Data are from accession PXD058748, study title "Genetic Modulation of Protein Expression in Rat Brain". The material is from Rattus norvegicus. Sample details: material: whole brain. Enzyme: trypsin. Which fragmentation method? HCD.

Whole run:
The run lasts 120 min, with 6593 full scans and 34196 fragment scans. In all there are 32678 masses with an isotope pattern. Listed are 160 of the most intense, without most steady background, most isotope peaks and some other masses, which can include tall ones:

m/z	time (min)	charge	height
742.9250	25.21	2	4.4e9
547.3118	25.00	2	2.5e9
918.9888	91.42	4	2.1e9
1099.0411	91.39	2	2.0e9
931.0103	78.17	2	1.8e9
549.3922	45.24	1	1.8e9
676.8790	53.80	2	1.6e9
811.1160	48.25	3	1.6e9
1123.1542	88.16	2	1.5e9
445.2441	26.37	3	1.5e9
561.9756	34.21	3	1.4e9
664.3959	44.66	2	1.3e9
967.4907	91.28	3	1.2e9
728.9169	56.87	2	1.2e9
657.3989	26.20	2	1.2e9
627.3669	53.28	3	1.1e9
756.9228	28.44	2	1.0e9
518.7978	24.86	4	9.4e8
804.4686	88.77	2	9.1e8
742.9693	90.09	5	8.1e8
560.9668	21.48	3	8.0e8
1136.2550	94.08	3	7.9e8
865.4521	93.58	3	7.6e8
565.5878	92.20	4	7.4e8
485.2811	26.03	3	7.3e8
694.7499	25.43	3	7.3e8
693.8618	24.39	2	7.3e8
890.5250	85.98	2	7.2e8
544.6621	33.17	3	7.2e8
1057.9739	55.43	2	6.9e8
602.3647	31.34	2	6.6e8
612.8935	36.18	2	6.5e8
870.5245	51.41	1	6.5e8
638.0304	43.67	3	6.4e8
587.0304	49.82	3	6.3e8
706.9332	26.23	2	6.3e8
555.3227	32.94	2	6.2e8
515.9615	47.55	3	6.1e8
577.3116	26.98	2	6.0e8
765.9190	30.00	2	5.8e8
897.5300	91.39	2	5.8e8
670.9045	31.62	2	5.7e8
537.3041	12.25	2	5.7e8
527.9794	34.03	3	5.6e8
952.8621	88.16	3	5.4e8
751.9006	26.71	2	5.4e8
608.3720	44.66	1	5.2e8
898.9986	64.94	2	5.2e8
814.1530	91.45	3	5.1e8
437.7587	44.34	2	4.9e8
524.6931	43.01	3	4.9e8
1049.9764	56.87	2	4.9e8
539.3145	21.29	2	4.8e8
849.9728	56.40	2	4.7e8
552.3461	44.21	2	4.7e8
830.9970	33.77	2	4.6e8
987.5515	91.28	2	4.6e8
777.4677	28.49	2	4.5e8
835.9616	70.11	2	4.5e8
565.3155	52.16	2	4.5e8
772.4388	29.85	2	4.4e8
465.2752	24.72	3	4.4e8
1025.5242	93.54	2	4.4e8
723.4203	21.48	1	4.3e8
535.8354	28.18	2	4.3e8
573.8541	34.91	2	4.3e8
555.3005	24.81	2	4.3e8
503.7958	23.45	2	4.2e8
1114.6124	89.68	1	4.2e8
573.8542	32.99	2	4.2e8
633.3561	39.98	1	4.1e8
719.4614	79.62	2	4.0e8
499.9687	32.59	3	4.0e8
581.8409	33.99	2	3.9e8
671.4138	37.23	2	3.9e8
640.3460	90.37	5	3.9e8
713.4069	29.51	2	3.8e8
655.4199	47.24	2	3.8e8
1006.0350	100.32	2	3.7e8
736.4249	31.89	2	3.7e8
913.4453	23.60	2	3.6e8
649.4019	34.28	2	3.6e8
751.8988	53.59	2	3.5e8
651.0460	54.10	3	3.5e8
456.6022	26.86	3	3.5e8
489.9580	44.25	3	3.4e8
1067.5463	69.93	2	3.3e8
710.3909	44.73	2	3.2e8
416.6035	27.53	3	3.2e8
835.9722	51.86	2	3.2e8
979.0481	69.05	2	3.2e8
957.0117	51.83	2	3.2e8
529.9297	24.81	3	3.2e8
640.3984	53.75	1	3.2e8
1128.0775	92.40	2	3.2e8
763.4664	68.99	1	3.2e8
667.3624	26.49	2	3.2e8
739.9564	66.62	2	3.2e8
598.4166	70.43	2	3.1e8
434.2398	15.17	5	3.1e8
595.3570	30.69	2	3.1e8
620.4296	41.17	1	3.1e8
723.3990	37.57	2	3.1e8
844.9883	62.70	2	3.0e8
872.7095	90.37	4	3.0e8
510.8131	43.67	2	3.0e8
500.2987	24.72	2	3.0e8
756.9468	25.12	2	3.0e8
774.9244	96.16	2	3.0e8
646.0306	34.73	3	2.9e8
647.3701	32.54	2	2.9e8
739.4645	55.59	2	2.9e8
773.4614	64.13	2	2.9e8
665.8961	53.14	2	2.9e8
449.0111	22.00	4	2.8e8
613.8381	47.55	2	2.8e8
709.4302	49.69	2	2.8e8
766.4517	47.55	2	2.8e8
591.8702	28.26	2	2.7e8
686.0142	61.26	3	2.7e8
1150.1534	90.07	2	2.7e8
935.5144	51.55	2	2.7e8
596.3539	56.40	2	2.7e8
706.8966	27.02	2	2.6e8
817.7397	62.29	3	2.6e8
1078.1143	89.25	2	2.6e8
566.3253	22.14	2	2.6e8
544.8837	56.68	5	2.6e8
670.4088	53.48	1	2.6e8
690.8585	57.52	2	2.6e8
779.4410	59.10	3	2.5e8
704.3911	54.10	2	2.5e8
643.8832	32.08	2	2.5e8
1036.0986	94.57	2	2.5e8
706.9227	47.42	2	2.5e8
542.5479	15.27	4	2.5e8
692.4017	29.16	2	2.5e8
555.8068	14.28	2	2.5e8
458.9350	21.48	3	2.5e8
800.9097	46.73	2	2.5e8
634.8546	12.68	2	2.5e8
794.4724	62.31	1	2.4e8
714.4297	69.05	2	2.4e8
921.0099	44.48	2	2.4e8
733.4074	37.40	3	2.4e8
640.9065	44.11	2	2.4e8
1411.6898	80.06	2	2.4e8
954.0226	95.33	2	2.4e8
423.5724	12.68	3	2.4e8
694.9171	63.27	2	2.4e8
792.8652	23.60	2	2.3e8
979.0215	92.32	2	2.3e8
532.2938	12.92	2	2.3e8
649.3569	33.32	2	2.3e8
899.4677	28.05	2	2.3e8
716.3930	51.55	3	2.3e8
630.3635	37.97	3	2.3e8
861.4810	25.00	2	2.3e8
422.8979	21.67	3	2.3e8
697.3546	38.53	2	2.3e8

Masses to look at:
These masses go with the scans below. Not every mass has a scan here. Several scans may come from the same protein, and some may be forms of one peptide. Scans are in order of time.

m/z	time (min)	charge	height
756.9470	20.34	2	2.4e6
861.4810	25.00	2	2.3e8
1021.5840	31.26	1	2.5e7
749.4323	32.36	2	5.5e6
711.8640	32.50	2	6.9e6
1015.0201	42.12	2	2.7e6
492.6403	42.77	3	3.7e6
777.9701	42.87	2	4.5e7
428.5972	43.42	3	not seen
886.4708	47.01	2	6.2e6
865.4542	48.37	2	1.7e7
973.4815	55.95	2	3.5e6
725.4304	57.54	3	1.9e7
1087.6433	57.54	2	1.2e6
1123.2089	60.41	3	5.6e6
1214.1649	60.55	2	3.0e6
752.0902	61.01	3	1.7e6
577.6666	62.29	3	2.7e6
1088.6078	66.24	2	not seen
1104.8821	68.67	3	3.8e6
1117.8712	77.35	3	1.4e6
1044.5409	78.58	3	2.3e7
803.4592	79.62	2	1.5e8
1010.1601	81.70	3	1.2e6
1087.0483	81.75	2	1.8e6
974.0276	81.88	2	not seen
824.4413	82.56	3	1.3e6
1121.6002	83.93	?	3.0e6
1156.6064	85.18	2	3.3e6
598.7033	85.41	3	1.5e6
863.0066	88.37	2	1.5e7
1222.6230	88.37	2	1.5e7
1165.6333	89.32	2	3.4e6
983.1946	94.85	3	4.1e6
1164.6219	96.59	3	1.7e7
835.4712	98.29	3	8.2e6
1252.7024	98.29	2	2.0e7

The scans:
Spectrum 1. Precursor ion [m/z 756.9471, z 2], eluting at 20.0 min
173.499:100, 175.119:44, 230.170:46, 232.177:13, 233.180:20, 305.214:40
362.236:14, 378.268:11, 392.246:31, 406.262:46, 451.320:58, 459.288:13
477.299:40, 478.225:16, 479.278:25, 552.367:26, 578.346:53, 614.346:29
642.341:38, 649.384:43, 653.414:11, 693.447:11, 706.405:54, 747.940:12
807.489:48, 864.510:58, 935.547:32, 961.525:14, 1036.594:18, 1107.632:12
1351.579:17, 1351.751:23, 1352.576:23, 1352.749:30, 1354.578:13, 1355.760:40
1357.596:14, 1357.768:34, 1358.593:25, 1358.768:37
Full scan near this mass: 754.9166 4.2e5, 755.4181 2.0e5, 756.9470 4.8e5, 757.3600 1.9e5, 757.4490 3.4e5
Leading candidate: (+304.21)-TATAGPGTTK(+304.21), 99%
Peak labels:
y1 451.320
y2 552.367
y3 653.414
y5 807.489
y6 864.510
y7 935.547
y8 1036.594
y9 1107.632
b1 406.262
b2 477.299
b3 578.346
b4 649.384
b5 706.405
b8 961.525
b2-H2O 459.288
a1 378.268
prec-H2O^2 747.940
cleaved tag 305.214

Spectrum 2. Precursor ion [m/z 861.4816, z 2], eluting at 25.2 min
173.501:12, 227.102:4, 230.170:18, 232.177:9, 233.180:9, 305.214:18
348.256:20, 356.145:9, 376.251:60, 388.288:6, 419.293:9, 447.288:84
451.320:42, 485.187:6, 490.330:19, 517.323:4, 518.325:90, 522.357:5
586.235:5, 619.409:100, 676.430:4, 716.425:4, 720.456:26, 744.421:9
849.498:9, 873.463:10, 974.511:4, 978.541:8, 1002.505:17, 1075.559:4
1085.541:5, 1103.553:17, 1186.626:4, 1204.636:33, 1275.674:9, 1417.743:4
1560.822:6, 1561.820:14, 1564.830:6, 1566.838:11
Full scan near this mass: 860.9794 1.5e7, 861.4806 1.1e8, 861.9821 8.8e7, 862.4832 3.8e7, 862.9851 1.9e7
Leading candidate: (+304.21)-AAAPEEETPAK(+304.21), 99%
Peak labels:
y1 451.320
y2 522.357
y3 619.409
y4 720.456
y5 849.498
y6 978.541
y8 1204.636
y9 1275.674
b1 376.251
b2 447.288
b3 518.325
b5 744.421
b6 873.463
b7 1002.505
b8 1103.553
y8-H2O 1186.626
b8-H2O 1085.541
a1 348.256
a2 419.293
a3 490.330
a5 716.425
a7 974.511
a8 1075.559
internal PE 227.102
internal PEE 356.145
internal PEEE 485.187
internal PEEET 586.235
cleaved tag 305.214

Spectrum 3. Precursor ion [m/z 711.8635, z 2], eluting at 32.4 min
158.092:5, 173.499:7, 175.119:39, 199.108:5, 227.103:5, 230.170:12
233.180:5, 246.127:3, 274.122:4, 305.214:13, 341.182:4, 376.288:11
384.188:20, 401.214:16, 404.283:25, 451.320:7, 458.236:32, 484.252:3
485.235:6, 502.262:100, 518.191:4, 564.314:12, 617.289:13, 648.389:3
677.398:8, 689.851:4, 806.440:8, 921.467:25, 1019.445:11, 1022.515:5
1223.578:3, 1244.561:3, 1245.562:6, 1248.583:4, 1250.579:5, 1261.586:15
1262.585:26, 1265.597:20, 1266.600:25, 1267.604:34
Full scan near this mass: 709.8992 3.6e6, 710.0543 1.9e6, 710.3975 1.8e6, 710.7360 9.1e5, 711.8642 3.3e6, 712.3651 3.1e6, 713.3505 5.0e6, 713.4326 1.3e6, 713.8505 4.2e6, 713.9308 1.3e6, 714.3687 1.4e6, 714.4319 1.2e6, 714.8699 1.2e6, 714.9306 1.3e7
Leading candidate: (+304.21)-VC(+57.02)LEDTPER, 99%
Peak labels:
y1 175.119
y3 401.214
y4 502.262
y5 617.289
y8 1019.445
b1 404.283
b2 564.314
b3 677.398
b4 806.440
b5 921.467
b6 1022.515
y1-NH3 158.092
y3-NH3 384.188
y4-H2O 484.252
y4-NH3 485.235
a1 376.288
internal TP 199.108
internal PE 227.103
internal C(+57.02)L-CO 246.127
internal C(+57.02)L 274.122
internal C(+57.02)LED 518.191
cleaved tag 305.214

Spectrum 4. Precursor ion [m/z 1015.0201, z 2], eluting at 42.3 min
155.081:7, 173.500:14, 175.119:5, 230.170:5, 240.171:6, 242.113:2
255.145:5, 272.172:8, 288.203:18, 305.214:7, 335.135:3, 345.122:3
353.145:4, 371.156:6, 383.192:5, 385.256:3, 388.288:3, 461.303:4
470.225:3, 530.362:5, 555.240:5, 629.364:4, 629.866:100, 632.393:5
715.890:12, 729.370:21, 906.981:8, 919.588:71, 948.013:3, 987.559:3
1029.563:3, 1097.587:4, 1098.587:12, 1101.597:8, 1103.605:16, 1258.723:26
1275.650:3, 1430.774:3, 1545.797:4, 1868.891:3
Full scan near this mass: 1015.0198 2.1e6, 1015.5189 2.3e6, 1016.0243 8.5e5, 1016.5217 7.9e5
Leading candidate: (+42.01)-SSPGIDGDPK(+304.21)PSC(+57.02)LPR, 99%
Peak labels:
y1 175.119
y2 272.172
y3 385.256
y6 729.370
y8 1258.723
y8^2 629.866
y10 1430.774
y10^2 715.890
y11 1545.797
y14^2 906.981
b4 371.156
y2-NH3 255.145
b4-H2O 353.145
internal PG 155.081
internal SPG 242.113
internal PSC(+57.02) 345.122
internal PGID 383.192
internal PK(+304.21) 530.362
internal PGIDGD 555.240
internal PK(+304.21)PSC(+57.02)L 987.559
cleaved tag 305.214

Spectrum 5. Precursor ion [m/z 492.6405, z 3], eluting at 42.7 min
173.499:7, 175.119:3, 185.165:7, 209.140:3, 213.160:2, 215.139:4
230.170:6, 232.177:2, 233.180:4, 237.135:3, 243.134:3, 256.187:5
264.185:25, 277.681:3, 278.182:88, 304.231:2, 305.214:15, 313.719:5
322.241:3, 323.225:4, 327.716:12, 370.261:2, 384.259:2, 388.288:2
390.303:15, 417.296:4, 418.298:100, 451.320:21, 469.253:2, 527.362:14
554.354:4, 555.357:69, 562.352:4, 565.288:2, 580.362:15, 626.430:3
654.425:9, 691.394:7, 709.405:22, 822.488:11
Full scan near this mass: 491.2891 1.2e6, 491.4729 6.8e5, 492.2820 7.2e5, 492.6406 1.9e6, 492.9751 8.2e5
Leading candidate: (+304.21)-LHVIEEK(+304.21), 98%
Peak labels:
y1 451.320
y2 580.362
y3 709.405
y4 822.488
b1 418.298
b2 555.357
b2^2 278.182
b3 654.425
b3^2 327.716
b4^2 384.259
y2-H2O 562.352
y3-H2O 691.394
a1 390.303
a2 527.362
a3 626.430
internal VI-CO 185.165
internal HV-CO 209.140
internal VI 213.160
internal IE-CO 215.139
internal HV 237.135
internal IE 243.134
cleaved tag 305.214

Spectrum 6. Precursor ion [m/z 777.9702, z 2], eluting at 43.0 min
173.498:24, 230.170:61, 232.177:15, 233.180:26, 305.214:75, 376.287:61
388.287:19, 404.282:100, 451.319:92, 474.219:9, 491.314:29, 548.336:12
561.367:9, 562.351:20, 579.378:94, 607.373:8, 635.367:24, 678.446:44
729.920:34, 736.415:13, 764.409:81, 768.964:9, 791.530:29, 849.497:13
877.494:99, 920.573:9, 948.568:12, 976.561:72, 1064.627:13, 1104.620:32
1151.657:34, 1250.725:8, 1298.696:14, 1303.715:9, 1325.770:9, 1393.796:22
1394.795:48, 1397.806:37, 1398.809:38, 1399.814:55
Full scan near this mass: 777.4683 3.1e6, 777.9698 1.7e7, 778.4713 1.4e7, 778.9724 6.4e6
Leading candidate: (+304.21)-VSGSELVQK(+304.21), 99%
Peak labels:
y1 451.319
y2 579.378
y3 678.446
y4 791.530
y5 920.573
y7 1064.627
y8 1151.657
b1 404.282
b2 491.314
b3 548.336
b4 635.367
b5 764.409
b6 877.494
b7 976.561
b8 1104.620
y2-H2O 561.367
y2-NH3 562.351
a1 376.287
a4 607.373
a5 736.415
a6 849.497
a7 948.568
prec-H2O^2 768.964
cleaved tag 305.214

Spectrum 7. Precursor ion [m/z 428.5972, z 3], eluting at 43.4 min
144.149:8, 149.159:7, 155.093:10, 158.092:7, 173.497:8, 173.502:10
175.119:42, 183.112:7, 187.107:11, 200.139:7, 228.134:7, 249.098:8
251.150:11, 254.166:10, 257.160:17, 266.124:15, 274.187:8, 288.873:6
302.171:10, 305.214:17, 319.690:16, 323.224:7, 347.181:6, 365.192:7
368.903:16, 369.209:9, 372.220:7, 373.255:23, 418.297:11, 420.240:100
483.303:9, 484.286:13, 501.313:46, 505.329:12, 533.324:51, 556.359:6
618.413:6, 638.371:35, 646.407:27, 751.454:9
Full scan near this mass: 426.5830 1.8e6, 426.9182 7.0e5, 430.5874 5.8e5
Leading candidate: (+304.21)-DILHQVVR, 99%
Peak labels:
y1 175.119
y2 274.187
y3 373.255
y4 501.313
y5 638.371
y5^2 319.690
y6 751.454
b1 420.240
b2 533.324
b3 646.407
y1-NH3 158.092
y2-NH3 257.160
y4-H2O 483.303
y4-NH3 484.286
a2 505.329
a3 618.413
internal QV-CO 200.139
internal QV 228.134
internal LH 251.150
internal HQ 266.124
internal HQV 365.192
cleaved tag 305.214

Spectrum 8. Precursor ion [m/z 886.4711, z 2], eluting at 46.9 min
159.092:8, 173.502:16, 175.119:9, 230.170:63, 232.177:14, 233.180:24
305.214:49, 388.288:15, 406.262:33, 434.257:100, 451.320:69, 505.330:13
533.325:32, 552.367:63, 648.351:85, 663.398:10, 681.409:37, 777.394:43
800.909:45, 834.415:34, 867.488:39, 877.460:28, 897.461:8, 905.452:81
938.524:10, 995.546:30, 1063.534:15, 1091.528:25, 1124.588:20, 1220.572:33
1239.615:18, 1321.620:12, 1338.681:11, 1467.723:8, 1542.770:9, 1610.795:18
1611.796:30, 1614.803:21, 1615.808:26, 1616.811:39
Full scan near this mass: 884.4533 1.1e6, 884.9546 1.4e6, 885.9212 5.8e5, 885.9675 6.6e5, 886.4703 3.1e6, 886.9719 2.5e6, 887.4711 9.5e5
Leading candidate: (+304.21)-EVDEGAWETK(+304.21), 99%
Peak labels:
y1 451.320
y2 552.367
y3 681.409
y4 867.488
y5 938.524
y6 995.546
y7 1124.588
y8 1239.615
y9 1338.681
b1 434.257
b2 533.325
b3 648.351
b4 777.394
b5 834.415
b6 905.452
b7 1091.528
b8 1220.572
b9 1321.620
y3-H2O 663.398
a1 406.262
a2 505.330
a7 1063.534
prec-H2O^2 877.460
imm. W 159.092
cleaved tag 305.214

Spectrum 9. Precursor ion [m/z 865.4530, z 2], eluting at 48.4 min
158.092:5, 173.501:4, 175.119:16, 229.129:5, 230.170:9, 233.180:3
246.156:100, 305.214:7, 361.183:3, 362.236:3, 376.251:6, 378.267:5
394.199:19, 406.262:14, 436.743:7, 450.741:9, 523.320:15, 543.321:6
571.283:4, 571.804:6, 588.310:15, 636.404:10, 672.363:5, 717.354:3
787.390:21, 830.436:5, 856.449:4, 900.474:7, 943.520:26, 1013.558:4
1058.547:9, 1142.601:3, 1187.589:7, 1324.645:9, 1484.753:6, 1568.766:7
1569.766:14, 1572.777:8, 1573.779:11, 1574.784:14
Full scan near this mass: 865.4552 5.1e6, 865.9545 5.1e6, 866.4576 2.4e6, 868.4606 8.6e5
Leading candidate: (+304.21)-THEDILENLDAR, 99%
Peak labels:
y1 175.119
y2 246.156
y3 361.183
y5 588.310
y6 717.354
y7 830.436
y8 943.520
y9 1058.547
y10 1187.589
y11 1324.645
b1 406.262
b2 543.321
b3 672.363
b4 787.390
b5 900.474
b6 1013.558
b7 1142.601
b7^2 571.804
b10 1484.753
y1-NH3 158.092
y2-NH3 229.129
y5-NH3 571.283
a1 378.267
prec-H2O^2 856.449
cleaved tag 305.214

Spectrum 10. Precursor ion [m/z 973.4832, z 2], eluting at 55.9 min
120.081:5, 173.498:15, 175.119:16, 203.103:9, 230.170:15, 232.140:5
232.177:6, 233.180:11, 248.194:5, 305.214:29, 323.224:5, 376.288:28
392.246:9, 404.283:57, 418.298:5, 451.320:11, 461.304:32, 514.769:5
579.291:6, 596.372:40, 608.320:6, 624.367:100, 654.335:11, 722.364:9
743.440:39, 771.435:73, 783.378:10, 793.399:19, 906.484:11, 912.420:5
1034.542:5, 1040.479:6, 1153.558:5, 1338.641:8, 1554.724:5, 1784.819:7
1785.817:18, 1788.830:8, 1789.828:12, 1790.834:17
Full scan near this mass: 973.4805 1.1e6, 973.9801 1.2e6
Leading candidate: (+304.21)-SSENAIQEEQFFGR, 99%
Peak labels:
y1 175.119
y2 232.140
y5 654.335
y6 783.378
y7 912.420
y8 1040.479
y9 1153.558
y11 1338.641
y13 1554.724
b1 392.246
b3 608.320
b4 722.364
b5 793.399
b6 906.484
b7 1034.542
imm. F 120.081
cleaved tag 305.214

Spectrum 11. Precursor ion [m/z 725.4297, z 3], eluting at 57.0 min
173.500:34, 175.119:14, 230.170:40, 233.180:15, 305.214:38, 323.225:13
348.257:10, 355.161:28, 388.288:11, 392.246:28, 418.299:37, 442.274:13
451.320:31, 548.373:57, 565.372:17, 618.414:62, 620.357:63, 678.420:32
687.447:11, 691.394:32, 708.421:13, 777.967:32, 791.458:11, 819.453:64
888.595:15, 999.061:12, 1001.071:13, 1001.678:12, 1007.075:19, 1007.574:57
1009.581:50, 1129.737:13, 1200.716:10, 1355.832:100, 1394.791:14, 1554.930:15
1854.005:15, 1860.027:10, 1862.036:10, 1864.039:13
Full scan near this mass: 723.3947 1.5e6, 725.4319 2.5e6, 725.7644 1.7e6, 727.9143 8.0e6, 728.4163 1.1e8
Leading candidate: (+304.21)-SLDAQPEQLALRPK(+304.21), 99%
Peak labels:
y1 451.320
y2 548.373
y5 888.595
y6 1001.678
y7 1129.737
y7^2 565.372
y9 1355.832
y9^2 678.420
y11 1554.930
y11^2 777.967
b1 392.246
b3 620.357
b4 691.394
b5 819.453
y3-NH3 687.447
a5 791.458
internal QPE 355.161
cleaved tag 305.214

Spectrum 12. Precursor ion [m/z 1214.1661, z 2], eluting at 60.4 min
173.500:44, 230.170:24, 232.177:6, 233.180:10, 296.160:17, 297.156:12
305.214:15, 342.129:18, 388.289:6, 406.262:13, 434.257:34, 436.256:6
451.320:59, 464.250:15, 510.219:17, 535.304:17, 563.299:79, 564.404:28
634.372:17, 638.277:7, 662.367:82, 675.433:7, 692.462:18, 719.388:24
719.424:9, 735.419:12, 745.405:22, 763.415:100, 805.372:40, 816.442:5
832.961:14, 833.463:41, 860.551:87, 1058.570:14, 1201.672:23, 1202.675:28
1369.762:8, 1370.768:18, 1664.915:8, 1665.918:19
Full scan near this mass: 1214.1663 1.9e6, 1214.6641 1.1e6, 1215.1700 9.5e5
Leading candidate: (+304.21)-EEVTPPTPAPEDPAQLK(+304.21), 99%
Peak labels:
y1 451.320
y2 564.404
y3 692.462
y5 860.551
y8 1201.672
y10 1369.762
y13 1664.915
y13^2 832.961
b1 434.257
b2 563.299
b3 662.367
b4 763.415
b7 1058.570
y3-NH3 675.433
b4-H2O 745.405
a1 406.262
a2 535.304
a3 634.372
a4 735.419
internal TPP 296.160
internal PAQ 297.156
internal PED 342.129
internal PPTPA 464.250
internal PAPED 510.219
internal PEDPAQ 638.277
cleaved tag 305.214
y8+i 1202.675

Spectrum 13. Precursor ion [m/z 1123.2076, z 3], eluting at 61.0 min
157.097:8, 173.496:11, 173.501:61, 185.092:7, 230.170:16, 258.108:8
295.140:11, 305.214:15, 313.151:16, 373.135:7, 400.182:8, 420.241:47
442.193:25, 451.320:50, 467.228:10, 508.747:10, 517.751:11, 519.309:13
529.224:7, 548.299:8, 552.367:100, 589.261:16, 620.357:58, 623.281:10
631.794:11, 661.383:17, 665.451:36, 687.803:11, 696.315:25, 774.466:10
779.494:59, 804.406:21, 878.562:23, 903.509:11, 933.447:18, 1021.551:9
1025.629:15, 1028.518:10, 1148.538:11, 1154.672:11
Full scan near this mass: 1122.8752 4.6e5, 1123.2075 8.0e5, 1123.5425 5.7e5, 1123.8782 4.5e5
Leading candidate: (+304.21)-DVM(+15.99)SDETNNEETESPSQEFVNITK(+304.21), 90%
Peak labels:
y1 451.320
y2 552.367
y3 665.451
y4 779.494
y5 878.562
y6 1025.629
y7 1154.672
b1 420.241
b2 519.309
b5-CH4SO 804.406
b6-CH4SO 933.447
b8-CH4SO 1148.538
internal SP-CO 157.097
internal SP 185.092
internal QE 258.108
internal PSQ-H2O 295.140
internal PSQ 313.151
internal NEE 373.135
internal SPSQ 400.182
internal PSQE 442.193
internal PSQEF 589.261
cleaved tag 305.214

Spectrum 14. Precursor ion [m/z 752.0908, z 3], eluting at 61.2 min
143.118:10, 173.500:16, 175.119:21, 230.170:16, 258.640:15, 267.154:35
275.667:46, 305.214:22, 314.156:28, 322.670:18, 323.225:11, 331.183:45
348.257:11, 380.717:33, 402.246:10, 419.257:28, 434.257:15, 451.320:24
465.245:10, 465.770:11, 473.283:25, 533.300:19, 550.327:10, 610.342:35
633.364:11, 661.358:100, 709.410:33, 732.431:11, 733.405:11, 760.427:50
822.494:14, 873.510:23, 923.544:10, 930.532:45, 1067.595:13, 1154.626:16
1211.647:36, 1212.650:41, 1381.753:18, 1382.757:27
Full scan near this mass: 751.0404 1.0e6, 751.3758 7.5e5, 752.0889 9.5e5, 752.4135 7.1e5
Leading candidate: (+304.21)-NNQVLGIGSGSTIVHAVQR, 99%
Peak labels:
y1 175.119
y3 402.246
y4 473.283
y5 610.342
y6 709.410
y7 822.494
y8 923.544
y10 1067.595
y11 1154.626
y12 1211.647
y14 1381.753
b1 419.257
b2 533.300
b3 661.358
b4 760.427
b5 873.510
b6 930.532
a3 633.364
a4 732.431
cleaved tag 305.214
y12+i 1212.650
y14+i 1382.757

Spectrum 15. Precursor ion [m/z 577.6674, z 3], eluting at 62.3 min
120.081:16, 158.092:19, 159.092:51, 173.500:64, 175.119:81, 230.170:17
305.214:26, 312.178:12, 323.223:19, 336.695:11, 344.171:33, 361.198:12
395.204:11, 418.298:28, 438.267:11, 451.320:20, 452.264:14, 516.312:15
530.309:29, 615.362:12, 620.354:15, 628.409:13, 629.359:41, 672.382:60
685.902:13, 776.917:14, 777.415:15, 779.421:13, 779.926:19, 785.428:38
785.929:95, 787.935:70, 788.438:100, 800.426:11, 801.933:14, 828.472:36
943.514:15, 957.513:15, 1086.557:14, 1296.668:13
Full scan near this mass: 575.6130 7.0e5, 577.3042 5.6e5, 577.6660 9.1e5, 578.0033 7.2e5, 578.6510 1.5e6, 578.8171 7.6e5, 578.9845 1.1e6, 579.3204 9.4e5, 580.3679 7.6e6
Leading candidate: (+304.21)-IAREEGVPTLWR, 99%
Peak labels:
y1 175.119
y2 361.198
y5 672.382
y5^2 336.695
y7 828.472
y8 957.513
y9 1086.557
b1 418.298
b3^2 323.223
b5^2 452.264
b7^2 530.309
b9^2 629.359
b10^2 685.902
y1-NH3 158.092
y2-NH3 344.171
y11-NH3 1296.668
b3-NH3 628.409
b6-NH3 943.514
b9-H2O^2 620.354
imm. W 159.092
cleaved tag 305.214

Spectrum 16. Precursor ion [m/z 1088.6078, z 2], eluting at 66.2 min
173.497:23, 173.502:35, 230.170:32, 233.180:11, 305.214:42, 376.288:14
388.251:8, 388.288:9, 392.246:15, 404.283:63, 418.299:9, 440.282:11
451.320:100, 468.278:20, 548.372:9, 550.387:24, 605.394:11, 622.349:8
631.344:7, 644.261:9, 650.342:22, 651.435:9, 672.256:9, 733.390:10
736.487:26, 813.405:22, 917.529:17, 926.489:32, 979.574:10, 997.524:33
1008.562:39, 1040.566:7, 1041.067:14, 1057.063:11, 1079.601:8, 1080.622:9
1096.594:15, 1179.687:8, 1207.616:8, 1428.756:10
Leading candidate: (+304.21)-SSGNYLAVTGADSVVK(+304.21), 99%
Peak labels:
y1 451.320
y2 550.387
y4 736.487
y7 979.574
y8 1080.622
y9 1179.687
b1 392.246
b4 650.342
b5 813.405
b6 926.489
b7 997.524
b8 1096.594
a4 622.349
prec-H2O^2 1079.601
cleaved tag 305.214

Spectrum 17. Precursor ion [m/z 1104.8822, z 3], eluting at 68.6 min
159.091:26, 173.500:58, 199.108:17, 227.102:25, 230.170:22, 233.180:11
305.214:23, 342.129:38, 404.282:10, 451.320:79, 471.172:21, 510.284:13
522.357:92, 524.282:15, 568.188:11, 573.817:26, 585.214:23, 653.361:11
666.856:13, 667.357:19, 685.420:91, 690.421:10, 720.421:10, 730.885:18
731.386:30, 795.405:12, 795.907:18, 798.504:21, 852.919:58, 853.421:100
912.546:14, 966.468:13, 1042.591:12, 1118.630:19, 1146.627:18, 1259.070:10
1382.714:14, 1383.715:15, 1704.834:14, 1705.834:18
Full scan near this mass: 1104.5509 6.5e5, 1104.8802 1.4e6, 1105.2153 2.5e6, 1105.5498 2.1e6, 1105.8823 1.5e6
Leading candidate: (+304.21)-QREPTMVWQEDPEPEDENLYAK(+304.21), 99%
Peak labels:
y1 451.320
y2 522.357
y3 685.420
y4 798.504
y5 912.546
y9 1382.714
b6^2 524.282
b7 1146.627
b7^2 573.817
b8^2 666.856
b9^2 730.885
b10^2 795.405
b11 1704.834
b11^2 852.919
y11-H2O^2 795.907
y12-H2O 1705.834
y12-H2O^2 853.421
a3 690.421
a7 1118.630
internal PT 199.108
internal EP 227.102
internal EDP 342.129
internal EDPE 471.172
internal PEDEN 585.214
imm. W 159.091
cleaved tag 305.214
b8^2+i 667.357
b9^2+i 731.386
y9+i 1383.715

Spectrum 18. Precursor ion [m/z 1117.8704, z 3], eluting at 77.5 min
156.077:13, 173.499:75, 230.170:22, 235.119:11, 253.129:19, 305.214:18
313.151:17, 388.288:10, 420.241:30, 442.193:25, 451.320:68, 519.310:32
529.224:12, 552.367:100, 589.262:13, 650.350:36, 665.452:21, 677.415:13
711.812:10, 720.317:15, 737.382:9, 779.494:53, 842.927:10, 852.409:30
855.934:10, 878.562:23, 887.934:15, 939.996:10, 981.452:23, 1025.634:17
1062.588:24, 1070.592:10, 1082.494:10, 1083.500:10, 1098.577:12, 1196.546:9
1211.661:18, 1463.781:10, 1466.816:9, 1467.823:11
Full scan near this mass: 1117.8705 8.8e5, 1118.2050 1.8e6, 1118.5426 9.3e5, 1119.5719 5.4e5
Relative to scan 13, this peptide measures about 16.01 Da lighter. The peaks in common include scan 13's b1, b2, y1, y2, y3, y4, y5 and y6.
Leading candidate: (+304.21)-DVMSDETNNEETESPSQEFVNITK(+304.21), 99%
Peak labels:
y1 451.320
y2 552.367
y3 665.452
y4 779.494
y5 878.562
y6 1025.634
y10 1466.816
b1 420.241
b2 519.310
b3 650.350
b4 737.382
b5 852.409
b6 981.452
b7 1082.494
b8 1196.546
internal PSQ 313.151
internal PSQE 442.193
internal PSQEF 589.262
cleaved tag 305.214
b7+i 1083.500
y10+i 1467.823

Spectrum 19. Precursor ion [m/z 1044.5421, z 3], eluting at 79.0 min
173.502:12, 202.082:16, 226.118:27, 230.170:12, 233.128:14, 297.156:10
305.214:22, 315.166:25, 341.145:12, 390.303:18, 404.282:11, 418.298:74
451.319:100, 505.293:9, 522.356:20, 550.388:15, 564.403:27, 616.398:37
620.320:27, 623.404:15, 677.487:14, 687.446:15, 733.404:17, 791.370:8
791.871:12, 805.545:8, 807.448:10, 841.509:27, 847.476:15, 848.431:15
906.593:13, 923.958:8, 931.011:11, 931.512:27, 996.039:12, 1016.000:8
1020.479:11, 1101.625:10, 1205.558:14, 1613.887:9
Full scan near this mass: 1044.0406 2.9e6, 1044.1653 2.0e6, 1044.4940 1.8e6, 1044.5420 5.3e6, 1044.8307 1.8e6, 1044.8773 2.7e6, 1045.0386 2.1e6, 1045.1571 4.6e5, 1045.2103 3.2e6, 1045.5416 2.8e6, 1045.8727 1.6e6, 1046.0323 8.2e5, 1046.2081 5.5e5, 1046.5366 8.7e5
Leading candidate: (+304.21)-LPTPQPYPSPQDC(+57.02)VEATVC(+57.02)HVK(+304.21), 90%
Peak labels:
y1 451.319
y2 550.388
y3 687.446
y4 847.476
y13^2 923.958
y15^2 1016.000
b1 418.298
b3 616.398
b5 841.509
b7 1101.625
a1 390.303
internal PQ 226.118
internal PQD 341.145
cleaved tag 305.214

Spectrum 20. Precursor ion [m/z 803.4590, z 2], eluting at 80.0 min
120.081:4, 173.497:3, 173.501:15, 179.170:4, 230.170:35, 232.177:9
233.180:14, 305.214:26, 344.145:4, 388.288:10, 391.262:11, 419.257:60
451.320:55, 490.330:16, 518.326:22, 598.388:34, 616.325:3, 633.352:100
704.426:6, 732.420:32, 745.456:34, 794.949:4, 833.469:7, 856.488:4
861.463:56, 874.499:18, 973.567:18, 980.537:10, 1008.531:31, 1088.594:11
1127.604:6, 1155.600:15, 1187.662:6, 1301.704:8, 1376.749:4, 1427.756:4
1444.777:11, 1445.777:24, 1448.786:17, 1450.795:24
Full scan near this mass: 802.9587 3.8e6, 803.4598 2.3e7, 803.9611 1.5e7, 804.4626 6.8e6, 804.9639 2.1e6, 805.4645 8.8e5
Leading candidate: (+304.21)-NVDVEFFK(+304.21), 99%
Peak labels:
y1 451.320
y2 598.388
y3 745.456
y4 874.499
y5 973.567
y6 1088.594
y7 1187.662
b1 419.257
b2 518.326
b3 633.352
b4 732.420
b5 861.463
b6 1008.531
b7 1155.600
y4-H2O 856.488
b3-NH3 616.325
a1 391.262
a2 490.330
a4 704.426
a5 833.469
a6 980.537
a7 1127.604
prec-NH3^2 794.949
internal DVE 344.145
imm. F 120.081
cleaved tag 305.214

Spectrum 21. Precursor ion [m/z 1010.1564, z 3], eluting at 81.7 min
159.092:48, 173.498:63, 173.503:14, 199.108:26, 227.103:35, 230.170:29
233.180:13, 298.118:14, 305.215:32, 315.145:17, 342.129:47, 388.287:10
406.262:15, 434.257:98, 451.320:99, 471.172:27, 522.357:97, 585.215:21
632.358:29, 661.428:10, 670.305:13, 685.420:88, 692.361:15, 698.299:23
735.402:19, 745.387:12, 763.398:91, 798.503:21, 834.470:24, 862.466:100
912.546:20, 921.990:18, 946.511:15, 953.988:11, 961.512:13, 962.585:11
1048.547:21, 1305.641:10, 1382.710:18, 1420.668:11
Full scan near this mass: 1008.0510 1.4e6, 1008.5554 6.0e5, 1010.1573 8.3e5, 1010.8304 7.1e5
Against scan 17, the neutral mass is about 284.18 Da lighter. The peaks in common include that scan's y1, y2, y3, y4, y5 and y9. Shifted by that mass: that scan's b7 to 862.466 (b5 here), b11 to 1420.668 (b9 here).
Leading candidate: (+304.21)-EPTMVWQEDPEPEDENLYAK(+304.21), 90%
Peak labels:
y1 451.320
y2 522.357
y3 685.420
y4 798.503
y5 912.546
y9 1382.710
b1 434.257
b3 632.358
b4 763.398
b5 862.466
b6 1048.547
b8 1305.641
b9 1420.668
b4-H2O 745.387
a1 406.262
a4 735.402
a5 834.470
internal PT 199.108
internal PE 227.103
internal WQ 315.145
internal EDP 342.129
internal EDPE 471.172
internal PEDEN 585.215
internal PEDENL 698.299
imm. W 159.092
cleaved tag 305.215

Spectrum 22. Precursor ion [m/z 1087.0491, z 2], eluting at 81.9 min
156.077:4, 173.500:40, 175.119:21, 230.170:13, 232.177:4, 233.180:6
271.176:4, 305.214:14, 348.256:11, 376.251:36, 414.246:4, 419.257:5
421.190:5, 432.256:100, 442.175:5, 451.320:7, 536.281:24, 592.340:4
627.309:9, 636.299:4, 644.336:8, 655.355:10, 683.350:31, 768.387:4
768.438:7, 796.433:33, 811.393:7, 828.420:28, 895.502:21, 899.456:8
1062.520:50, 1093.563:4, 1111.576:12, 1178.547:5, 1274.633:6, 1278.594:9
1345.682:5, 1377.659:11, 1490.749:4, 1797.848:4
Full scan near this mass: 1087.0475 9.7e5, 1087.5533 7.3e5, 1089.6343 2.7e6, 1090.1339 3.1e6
Leading candidate: (+304.21)-AC(+57.02)FLVTDYAPSPDGSIR, 99%
Peak labels:
y1 175.119
y4 432.256
y6 644.336
y8 828.420
y9 899.456
y10 1062.520
y12 1278.594
y13 1377.659
y14 1490.749
y16 1797.848
b1 376.251
b2 536.281
b3 683.350
b4 796.433
b5 895.502
b7 1111.576
b8 1274.633
b9 1345.682
y2-NH3 271.176
y4-H2O 414.246
y6-NH3 627.309
y8-NH3 811.393
b7-H2O 1093.563
a1 348.256
a3 655.355
a4 768.438
internal C(+57.02)FL 421.190
cleaved tag 305.214

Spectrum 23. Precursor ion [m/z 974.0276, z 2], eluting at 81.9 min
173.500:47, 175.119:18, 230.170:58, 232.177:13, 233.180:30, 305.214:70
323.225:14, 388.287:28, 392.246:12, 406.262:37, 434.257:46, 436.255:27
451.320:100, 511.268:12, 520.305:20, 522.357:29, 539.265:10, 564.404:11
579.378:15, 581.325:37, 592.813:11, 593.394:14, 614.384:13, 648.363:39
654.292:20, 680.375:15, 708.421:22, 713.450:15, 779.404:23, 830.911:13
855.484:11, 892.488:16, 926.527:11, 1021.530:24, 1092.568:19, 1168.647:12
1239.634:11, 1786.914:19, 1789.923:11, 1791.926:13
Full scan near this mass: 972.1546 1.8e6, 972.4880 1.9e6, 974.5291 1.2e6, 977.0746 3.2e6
Leading candidate: (+304.21)-TNQMLEAFEQK(+304.21), 99%
Peak labels:
y1 451.320
y2 579.378
y3 708.421
y4 855.484
y5 926.527
y7 1168.647
b1 406.262
b2 520.305
b3 648.363
b4 779.404
b5 892.488
b6 1021.530
b7 1092.568
b8 1239.634
cleaved tag 305.214

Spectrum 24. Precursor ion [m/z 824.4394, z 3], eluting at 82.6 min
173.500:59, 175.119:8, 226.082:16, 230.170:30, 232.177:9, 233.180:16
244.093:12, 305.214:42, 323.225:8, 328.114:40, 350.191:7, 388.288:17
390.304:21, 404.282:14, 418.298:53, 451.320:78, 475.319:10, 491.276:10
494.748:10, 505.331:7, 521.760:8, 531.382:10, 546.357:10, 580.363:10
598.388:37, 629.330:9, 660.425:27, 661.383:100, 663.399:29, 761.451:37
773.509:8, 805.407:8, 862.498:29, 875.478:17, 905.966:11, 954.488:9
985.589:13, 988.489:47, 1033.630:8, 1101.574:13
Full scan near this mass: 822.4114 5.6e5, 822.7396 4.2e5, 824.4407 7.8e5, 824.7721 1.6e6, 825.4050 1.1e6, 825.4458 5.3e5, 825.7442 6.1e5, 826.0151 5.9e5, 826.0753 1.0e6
Leading candidate: (+304.21)-IGADPDDILGSNHTYFK(+304.21), 99%
Peak labels:
y1 451.320
y2 598.388
y3 761.451
y4 862.498
y8^2 629.330
y13^2 905.966
b1 418.298
b2 475.319
b3 546.357
b4 661.383
b7 988.489
b8 1101.574
b13^2 805.407
y5-H2O^2 491.276
a1 390.304
internal GAD 244.093
internal DPD 328.114
cleaved tag 305.214

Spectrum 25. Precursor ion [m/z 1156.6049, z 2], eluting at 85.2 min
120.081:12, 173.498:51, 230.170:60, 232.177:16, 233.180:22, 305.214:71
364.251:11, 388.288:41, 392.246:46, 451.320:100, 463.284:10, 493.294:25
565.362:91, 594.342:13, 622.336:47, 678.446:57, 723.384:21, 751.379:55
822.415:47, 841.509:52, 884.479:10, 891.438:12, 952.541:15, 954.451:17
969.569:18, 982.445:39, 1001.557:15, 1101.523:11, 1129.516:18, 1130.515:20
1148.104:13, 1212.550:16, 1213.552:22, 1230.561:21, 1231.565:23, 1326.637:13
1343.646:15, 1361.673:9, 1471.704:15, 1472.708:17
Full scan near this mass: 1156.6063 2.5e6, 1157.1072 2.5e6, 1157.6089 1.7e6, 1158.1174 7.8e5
Leading candidate: (+304.21)-STEEAC(+57.02)FTLQYLNK(+304.21), 99%
Peak labels:
y1 451.320
y2 565.362
y3 678.446
y4 841.509
y5 969.569
b1 392.246
b2 493.294
b3 622.336
b4 751.379
b5 822.415
b6 982.445
b7 1129.516
b8 1230.561
b9 1343.646
b10 1471.704
y5-NH3 952.541
b8-H2O 1212.550
a1 364.251
a3 594.342
a4 723.384
a6 954.451
a7 1101.523
prec-NH3^2 1148.104
imm. F 120.081
cleaved tag 305.214
b7+i 1130.515
b8-H2O+i 1213.552
b8+i 1231.565
b10+i 1472.708

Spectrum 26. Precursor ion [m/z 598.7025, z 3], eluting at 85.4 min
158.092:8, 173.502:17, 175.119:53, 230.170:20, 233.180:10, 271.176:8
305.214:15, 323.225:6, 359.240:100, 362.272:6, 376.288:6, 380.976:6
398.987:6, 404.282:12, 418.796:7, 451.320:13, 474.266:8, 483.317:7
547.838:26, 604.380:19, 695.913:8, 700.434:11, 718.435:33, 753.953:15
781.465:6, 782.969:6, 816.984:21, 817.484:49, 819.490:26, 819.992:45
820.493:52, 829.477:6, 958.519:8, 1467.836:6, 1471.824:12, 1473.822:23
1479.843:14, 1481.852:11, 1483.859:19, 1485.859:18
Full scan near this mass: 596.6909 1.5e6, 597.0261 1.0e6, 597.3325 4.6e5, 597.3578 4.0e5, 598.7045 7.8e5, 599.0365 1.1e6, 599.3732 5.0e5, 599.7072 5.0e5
Leading candidate: (+304.21)-VK(+304.21)EEIIDAIR, 99%
Peak labels:
y1 175.119
y3 359.240
y4 474.266
y6 700.434
y7 829.477
y8 958.519
y9^2 695.913
b1 404.282
b2^2 418.796
b3^2 483.317
b4^2 547.838
b5^2 604.380
b7^2 718.435
b8^2 753.953
y1-NH3 158.092
y2-NH3 271.176
a1 376.288
cleaved tag 305.214

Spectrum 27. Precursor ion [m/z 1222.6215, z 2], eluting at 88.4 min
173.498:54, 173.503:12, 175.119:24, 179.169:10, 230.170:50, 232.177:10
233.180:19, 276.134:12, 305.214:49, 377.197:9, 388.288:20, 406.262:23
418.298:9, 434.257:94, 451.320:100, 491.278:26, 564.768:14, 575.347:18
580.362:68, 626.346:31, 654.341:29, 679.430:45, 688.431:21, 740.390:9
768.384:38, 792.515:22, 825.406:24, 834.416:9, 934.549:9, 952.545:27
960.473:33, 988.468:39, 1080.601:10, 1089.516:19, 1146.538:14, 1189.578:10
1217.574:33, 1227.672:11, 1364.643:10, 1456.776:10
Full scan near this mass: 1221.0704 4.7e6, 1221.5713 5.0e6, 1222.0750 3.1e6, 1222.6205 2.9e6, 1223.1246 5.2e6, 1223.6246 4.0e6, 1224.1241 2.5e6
Leading candidate: (+304.21)-EGYNGYTGAFQC(+57.02)LVEK(+304.21), 99%
Peak labels:
y1 451.320
y2 580.362
y3 679.430
y4 792.515
y5 952.545
y6 1080.601
y7 1227.672
y10 1456.776
b1 434.257
b2 491.278
b3 654.341
b4 768.384
b5 825.406
b6 988.468
b7 1089.516
b8 1146.538
b9 1217.574
b10 1364.643
a1 406.262
a3 626.346
a4 740.390
a6 960.473
a9 1189.578
internal FQ 276.134
cleaved tag 305.214

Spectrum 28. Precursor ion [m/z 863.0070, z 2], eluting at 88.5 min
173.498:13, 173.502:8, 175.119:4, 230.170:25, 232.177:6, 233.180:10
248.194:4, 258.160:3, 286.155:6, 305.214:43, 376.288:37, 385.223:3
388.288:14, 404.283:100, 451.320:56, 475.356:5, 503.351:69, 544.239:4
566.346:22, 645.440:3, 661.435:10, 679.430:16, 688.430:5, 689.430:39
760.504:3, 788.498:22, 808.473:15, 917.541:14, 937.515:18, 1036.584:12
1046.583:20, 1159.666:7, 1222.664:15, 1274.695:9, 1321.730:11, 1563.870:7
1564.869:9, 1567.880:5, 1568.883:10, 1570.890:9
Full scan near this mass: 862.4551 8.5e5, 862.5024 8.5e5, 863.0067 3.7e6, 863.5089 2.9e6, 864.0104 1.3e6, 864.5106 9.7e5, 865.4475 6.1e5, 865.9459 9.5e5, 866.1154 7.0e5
Leading candidate: (+304.21)-VVWVEELDK(+304.21), 50%; or (+304.21)-VVWVEEIDK(+304.21), 50%
Peak labels, assuming the first:
y1 451.320
y2 566.346
y3 679.430
y4 808.473
y5 937.515
y6 1036.584
y7 1222.664
y8 1321.730
b1 404.283
b2 503.351
b3 689.430
b4 788.498
b5 917.541
b6 1046.583
b7 1159.666
b8 1274.695
a1 376.288
a2 475.356
a3 661.435
a4 760.504
internal VW-CO 258.160
internal VW 286.155
internal VWV 385.223
internal WVEE 544.239
cleaved tag 305.214

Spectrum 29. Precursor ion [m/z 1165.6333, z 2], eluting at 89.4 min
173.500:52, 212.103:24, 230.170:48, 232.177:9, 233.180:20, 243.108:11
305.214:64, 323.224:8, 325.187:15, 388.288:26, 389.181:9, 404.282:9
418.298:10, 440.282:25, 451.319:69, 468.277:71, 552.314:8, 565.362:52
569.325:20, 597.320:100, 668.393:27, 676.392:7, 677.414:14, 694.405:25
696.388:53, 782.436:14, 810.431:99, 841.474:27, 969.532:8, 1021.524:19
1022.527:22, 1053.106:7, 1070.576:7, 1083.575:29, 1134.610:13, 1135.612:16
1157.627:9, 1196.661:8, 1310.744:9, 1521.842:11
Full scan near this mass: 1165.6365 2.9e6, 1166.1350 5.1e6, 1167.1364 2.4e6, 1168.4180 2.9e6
Leading candidate: (+304.21)-YEVNPNLINQFENK(+304.21), 99%
Peak labels:
y1 451.319
y2 565.362
y3 694.405
y4 841.474
y5 969.532
y6 1083.575
y7 1196.661
b1 468.277
b2 597.320
b3 696.388
b4 810.431
b6 1021.524
b7 1134.610
y3-H2O 676.392
a1 440.282
a2 569.325
a3 668.393
a4 782.436
internal NP 212.103
internal NQ 243.108
internal PNL 325.187
internal PNLIN 552.314
cleaved tag 305.214
b6+i 1022.527
b7+i 1135.612

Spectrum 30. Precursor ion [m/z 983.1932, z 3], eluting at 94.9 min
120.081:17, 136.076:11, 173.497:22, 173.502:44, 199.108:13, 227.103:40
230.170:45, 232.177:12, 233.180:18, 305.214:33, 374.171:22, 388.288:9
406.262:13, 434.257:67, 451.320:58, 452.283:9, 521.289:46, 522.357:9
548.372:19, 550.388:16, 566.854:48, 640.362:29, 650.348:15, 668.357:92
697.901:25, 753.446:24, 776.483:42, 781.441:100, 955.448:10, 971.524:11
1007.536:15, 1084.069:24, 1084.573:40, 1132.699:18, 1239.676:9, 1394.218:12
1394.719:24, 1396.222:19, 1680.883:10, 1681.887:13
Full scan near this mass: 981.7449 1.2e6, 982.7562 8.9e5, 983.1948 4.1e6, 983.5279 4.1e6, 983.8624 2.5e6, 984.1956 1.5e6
Leading candidate: (+304.21)-ESFLPEFINGDFDSIRPEVK(+304.21), 99%
Peak labels:
y1 451.320
y2 550.388
y4 776.483
y7 1132.699
y7^2 566.854
y9^2 697.901
y12 1680.883
y16^2 1084.069
b1 434.257
b2 521.289
b3 668.357
b4 781.441
b6 1007.536
b3-H2O 650.348
a1 406.262
a3 640.362
a4 753.446
internal PE-CO 199.108
internal PE 227.103
internal PEF 374.171
imm. F 120.081
cleaved tag 305.214
y16^2+i 1084.573
y12+i 1681.887

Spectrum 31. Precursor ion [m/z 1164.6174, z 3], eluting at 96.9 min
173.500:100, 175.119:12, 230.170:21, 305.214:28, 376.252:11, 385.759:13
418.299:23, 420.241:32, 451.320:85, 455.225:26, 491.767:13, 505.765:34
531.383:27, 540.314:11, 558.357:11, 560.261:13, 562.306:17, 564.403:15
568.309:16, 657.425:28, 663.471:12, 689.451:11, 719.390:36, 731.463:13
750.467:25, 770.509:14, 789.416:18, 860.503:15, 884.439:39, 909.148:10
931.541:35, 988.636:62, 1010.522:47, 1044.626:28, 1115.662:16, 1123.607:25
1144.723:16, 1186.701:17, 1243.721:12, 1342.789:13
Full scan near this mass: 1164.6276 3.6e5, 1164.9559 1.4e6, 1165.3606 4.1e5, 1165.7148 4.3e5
Leading candidate: (+304.21)-DGIEPGHIPGSVNIPFTEFLTSEGLEK(+304.21), 90%
Peak labels:
y1 451.320
y4 750.467
b1 420.241
b4 719.390
b7 1010.522
b7^2 505.765
b8 1123.607
b8^2 562.306
b13^2 789.416
internal PGSVN 455.225
internal PGSVNI 568.309
cleaved tag 305.214

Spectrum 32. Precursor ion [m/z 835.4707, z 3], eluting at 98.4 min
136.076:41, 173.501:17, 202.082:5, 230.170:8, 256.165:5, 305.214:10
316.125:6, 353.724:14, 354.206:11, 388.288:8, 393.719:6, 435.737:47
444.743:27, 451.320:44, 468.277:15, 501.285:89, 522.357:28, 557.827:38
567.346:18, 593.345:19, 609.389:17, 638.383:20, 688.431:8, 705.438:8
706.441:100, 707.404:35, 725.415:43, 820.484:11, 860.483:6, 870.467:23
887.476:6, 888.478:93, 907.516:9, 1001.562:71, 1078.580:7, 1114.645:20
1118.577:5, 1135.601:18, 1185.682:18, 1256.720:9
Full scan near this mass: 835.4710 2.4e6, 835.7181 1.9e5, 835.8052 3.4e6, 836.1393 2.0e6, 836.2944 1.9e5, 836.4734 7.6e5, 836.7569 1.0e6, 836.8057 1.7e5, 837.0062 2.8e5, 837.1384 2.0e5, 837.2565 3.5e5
Leading candidate: (+304.21)-YVASYLLAALGGNSNPSAK(+304.21), 99%
Peak labels:
y1 451.320
y2 522.357
y3 609.389
y4 706.441
y4^2 353.724
y5 820.484
y6 907.516
y8 1078.580
y9 1135.601
b1 468.277
b2 567.346
b3 638.383
b4 725.415
b5 888.478
b6 1001.562
b7 1114.645
b8 1185.682
b9 1256.720
y4-H2O 688.431
y9-NH3 1118.577
b4-H2O 707.404
b5-H2O 870.467
a5 860.483
internal NS 202.082
internal LAA 256.165
internal NSN 316.125
imm. Y 136.076
cleaved tag 305.214

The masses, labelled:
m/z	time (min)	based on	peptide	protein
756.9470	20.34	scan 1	(+304.21)-TATAGPGTTK(+304.21)	Map1b
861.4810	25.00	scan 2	(+304.21)-AAAPEEETPAK(+304.21)	Nefh
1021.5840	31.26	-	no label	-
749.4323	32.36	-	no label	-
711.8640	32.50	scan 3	(+304.21)-VC(+57.02)LEDTPER	Arhgef12
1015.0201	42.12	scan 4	(+42.01)-SSPGIDGDPK(+304.21)PSC(+57.02)LPR	Fbxl16
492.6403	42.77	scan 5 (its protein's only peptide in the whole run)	(+304.21)-LHVIEEK(+304.21)	Tars2 (rests on one peptide)
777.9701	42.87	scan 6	(+304.21)-VSGSELVQK(+304.21)	Psmc5
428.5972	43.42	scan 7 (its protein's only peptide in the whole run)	(+304.21)-DILHQVVR	Fam135b (rests on one peptide)
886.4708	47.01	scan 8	(+304.21)-EVDEGAWETK(+304.21)	Mtdh
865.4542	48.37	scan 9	(+304.21)-THEDILENLDAR	Mpst
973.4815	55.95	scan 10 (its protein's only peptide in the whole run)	(+304.21)-SSENAIQEEQFFGR	Pld1 (rests on one peptide)
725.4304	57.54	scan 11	(+304.21)-SLDAQPEQLALRPK(+304.21)	Aifm3
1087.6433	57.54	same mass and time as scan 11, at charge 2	(+304.21)-SLDAQPEQLALRPK(+304.21)	Aifm3
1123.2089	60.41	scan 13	(+304.21)-DVM(+15.99)SDETNNEETESPSQEFVNITK(+304.21)	Map1b
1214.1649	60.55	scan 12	(+304.21)-EEVTPPTPAPEDPAQLK(+304.21)	Mtdh
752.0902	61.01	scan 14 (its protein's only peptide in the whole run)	(+304.21)-NNQVLGIGSGSTIVHAVQR	Rpia (rests on one peptide)
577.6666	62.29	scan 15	(+304.21)-IAREEGVPTLWR	Slc25a11
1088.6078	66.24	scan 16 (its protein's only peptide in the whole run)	(+304.21)-SSGNYLAVTGADSVVK(+304.21)	Wdr19 (rests on one peptide)
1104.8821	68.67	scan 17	(+304.21)-QREPTMVWQEDPEPEDENLYAK(+304.21)	Ndufb11
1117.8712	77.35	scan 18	(+304.21)-DVMSDETNNEETESPSQEFVNITK(+304.21)	Map1b
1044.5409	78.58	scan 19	(+304.21)-LPTPQPYPSPQDC(+57.02)VEATVC(+57.02)HVK(+304.21)	Aifm3
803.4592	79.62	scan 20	(+304.21)-NVDVEFFK(+304.21)	Map1b
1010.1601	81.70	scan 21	(+304.21)-EPTMVWQEDPEPEDENLYAK(+304.21)	Ndufb11
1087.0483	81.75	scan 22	(+304.21)-AC(+57.02)FLVTDYAPSPDGSIR	Kcnc3
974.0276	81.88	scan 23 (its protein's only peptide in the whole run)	(+304.21)-TNQMLEAFEQK(+304.21)	Npl (rests on one peptide)
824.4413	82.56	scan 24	(+304.21)-IGADPDDILGSNHTYFK(+304.21)	Kcnc3
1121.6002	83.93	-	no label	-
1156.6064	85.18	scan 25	(+304.21)-STEEAC(+57.02)FTLQYLNK(+304.21)	Map1b
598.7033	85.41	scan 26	(+304.21)-VK(+304.21)EEIIDAIR	Evl
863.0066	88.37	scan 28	(+304.21)-VVWVEELDK(+304.21) (I or L uncertain)	Ddx3y
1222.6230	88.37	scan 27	(+304.21)-EGYNGYTGAFQC(+57.02)LVEK(+304.21)	Tf
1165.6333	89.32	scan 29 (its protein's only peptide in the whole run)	(+304.21)-YEVNPNLINQFENK(+304.21)	Ctps2 (rests on one peptide)
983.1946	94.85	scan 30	(+304.21)-ESFLPEFINGDFDSIRPEVK(+304.21)	Tpk1
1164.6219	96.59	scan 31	(+304.21)-DGIEPGHIPGSVNIPFTEFLTSEGLEK(+304.21)	Mpst
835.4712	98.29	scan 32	(+304.21)-YVASYLLAALGGNSNPSAK(+304.21)	Rplp2
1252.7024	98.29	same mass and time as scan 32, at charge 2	(+304.21)-YVASYLLAALGGNSNPSAK(+304.21)	Rplp2

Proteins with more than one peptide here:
- Scans 1, 13, 18, 20 and 25: 4 peptides of Microtubule-associated protein 1B (Map1b, P15205). These scans cover residues 377-390, 1135-1158, 2327-2336 and 2364-2371 of its 2461 residues.
- Scans 8 and 12: 2 peptides of Protein LYRIC (Mtdh, Q9Z1W6). These scans cover residues 90-106 and 185-194 of its 581 residues.
- Scans 9 and 31: 2 peptides of 3-mercaptopyruvate sulfurtransferase (Mpst, P97532). These scans cover residues 165-176 and 198-224 of its 297 residues.
- Scans 11 and 19: 2 peptides of Apoptosis-inducing factor 3 (Aifm3, D3ZF03). These scans cover residues 55-76 and 240-253 of its 604 residues.
- Scans 17 and 21: 2 peptides of NADH dehydrogenase [ubiquinone] 1 beta subcomplex subunit 11, mitochondrial (Ndufb11, A6JZT7). These scans cover residues 46-67 of its 151 residues.
- Scans 22 and 24: 2 peptides of Voltage-gated potassium channel KCNC3 (Kcnc3, Q01956). These scans cover residues 473-489 and 717-733 of its 889 residues.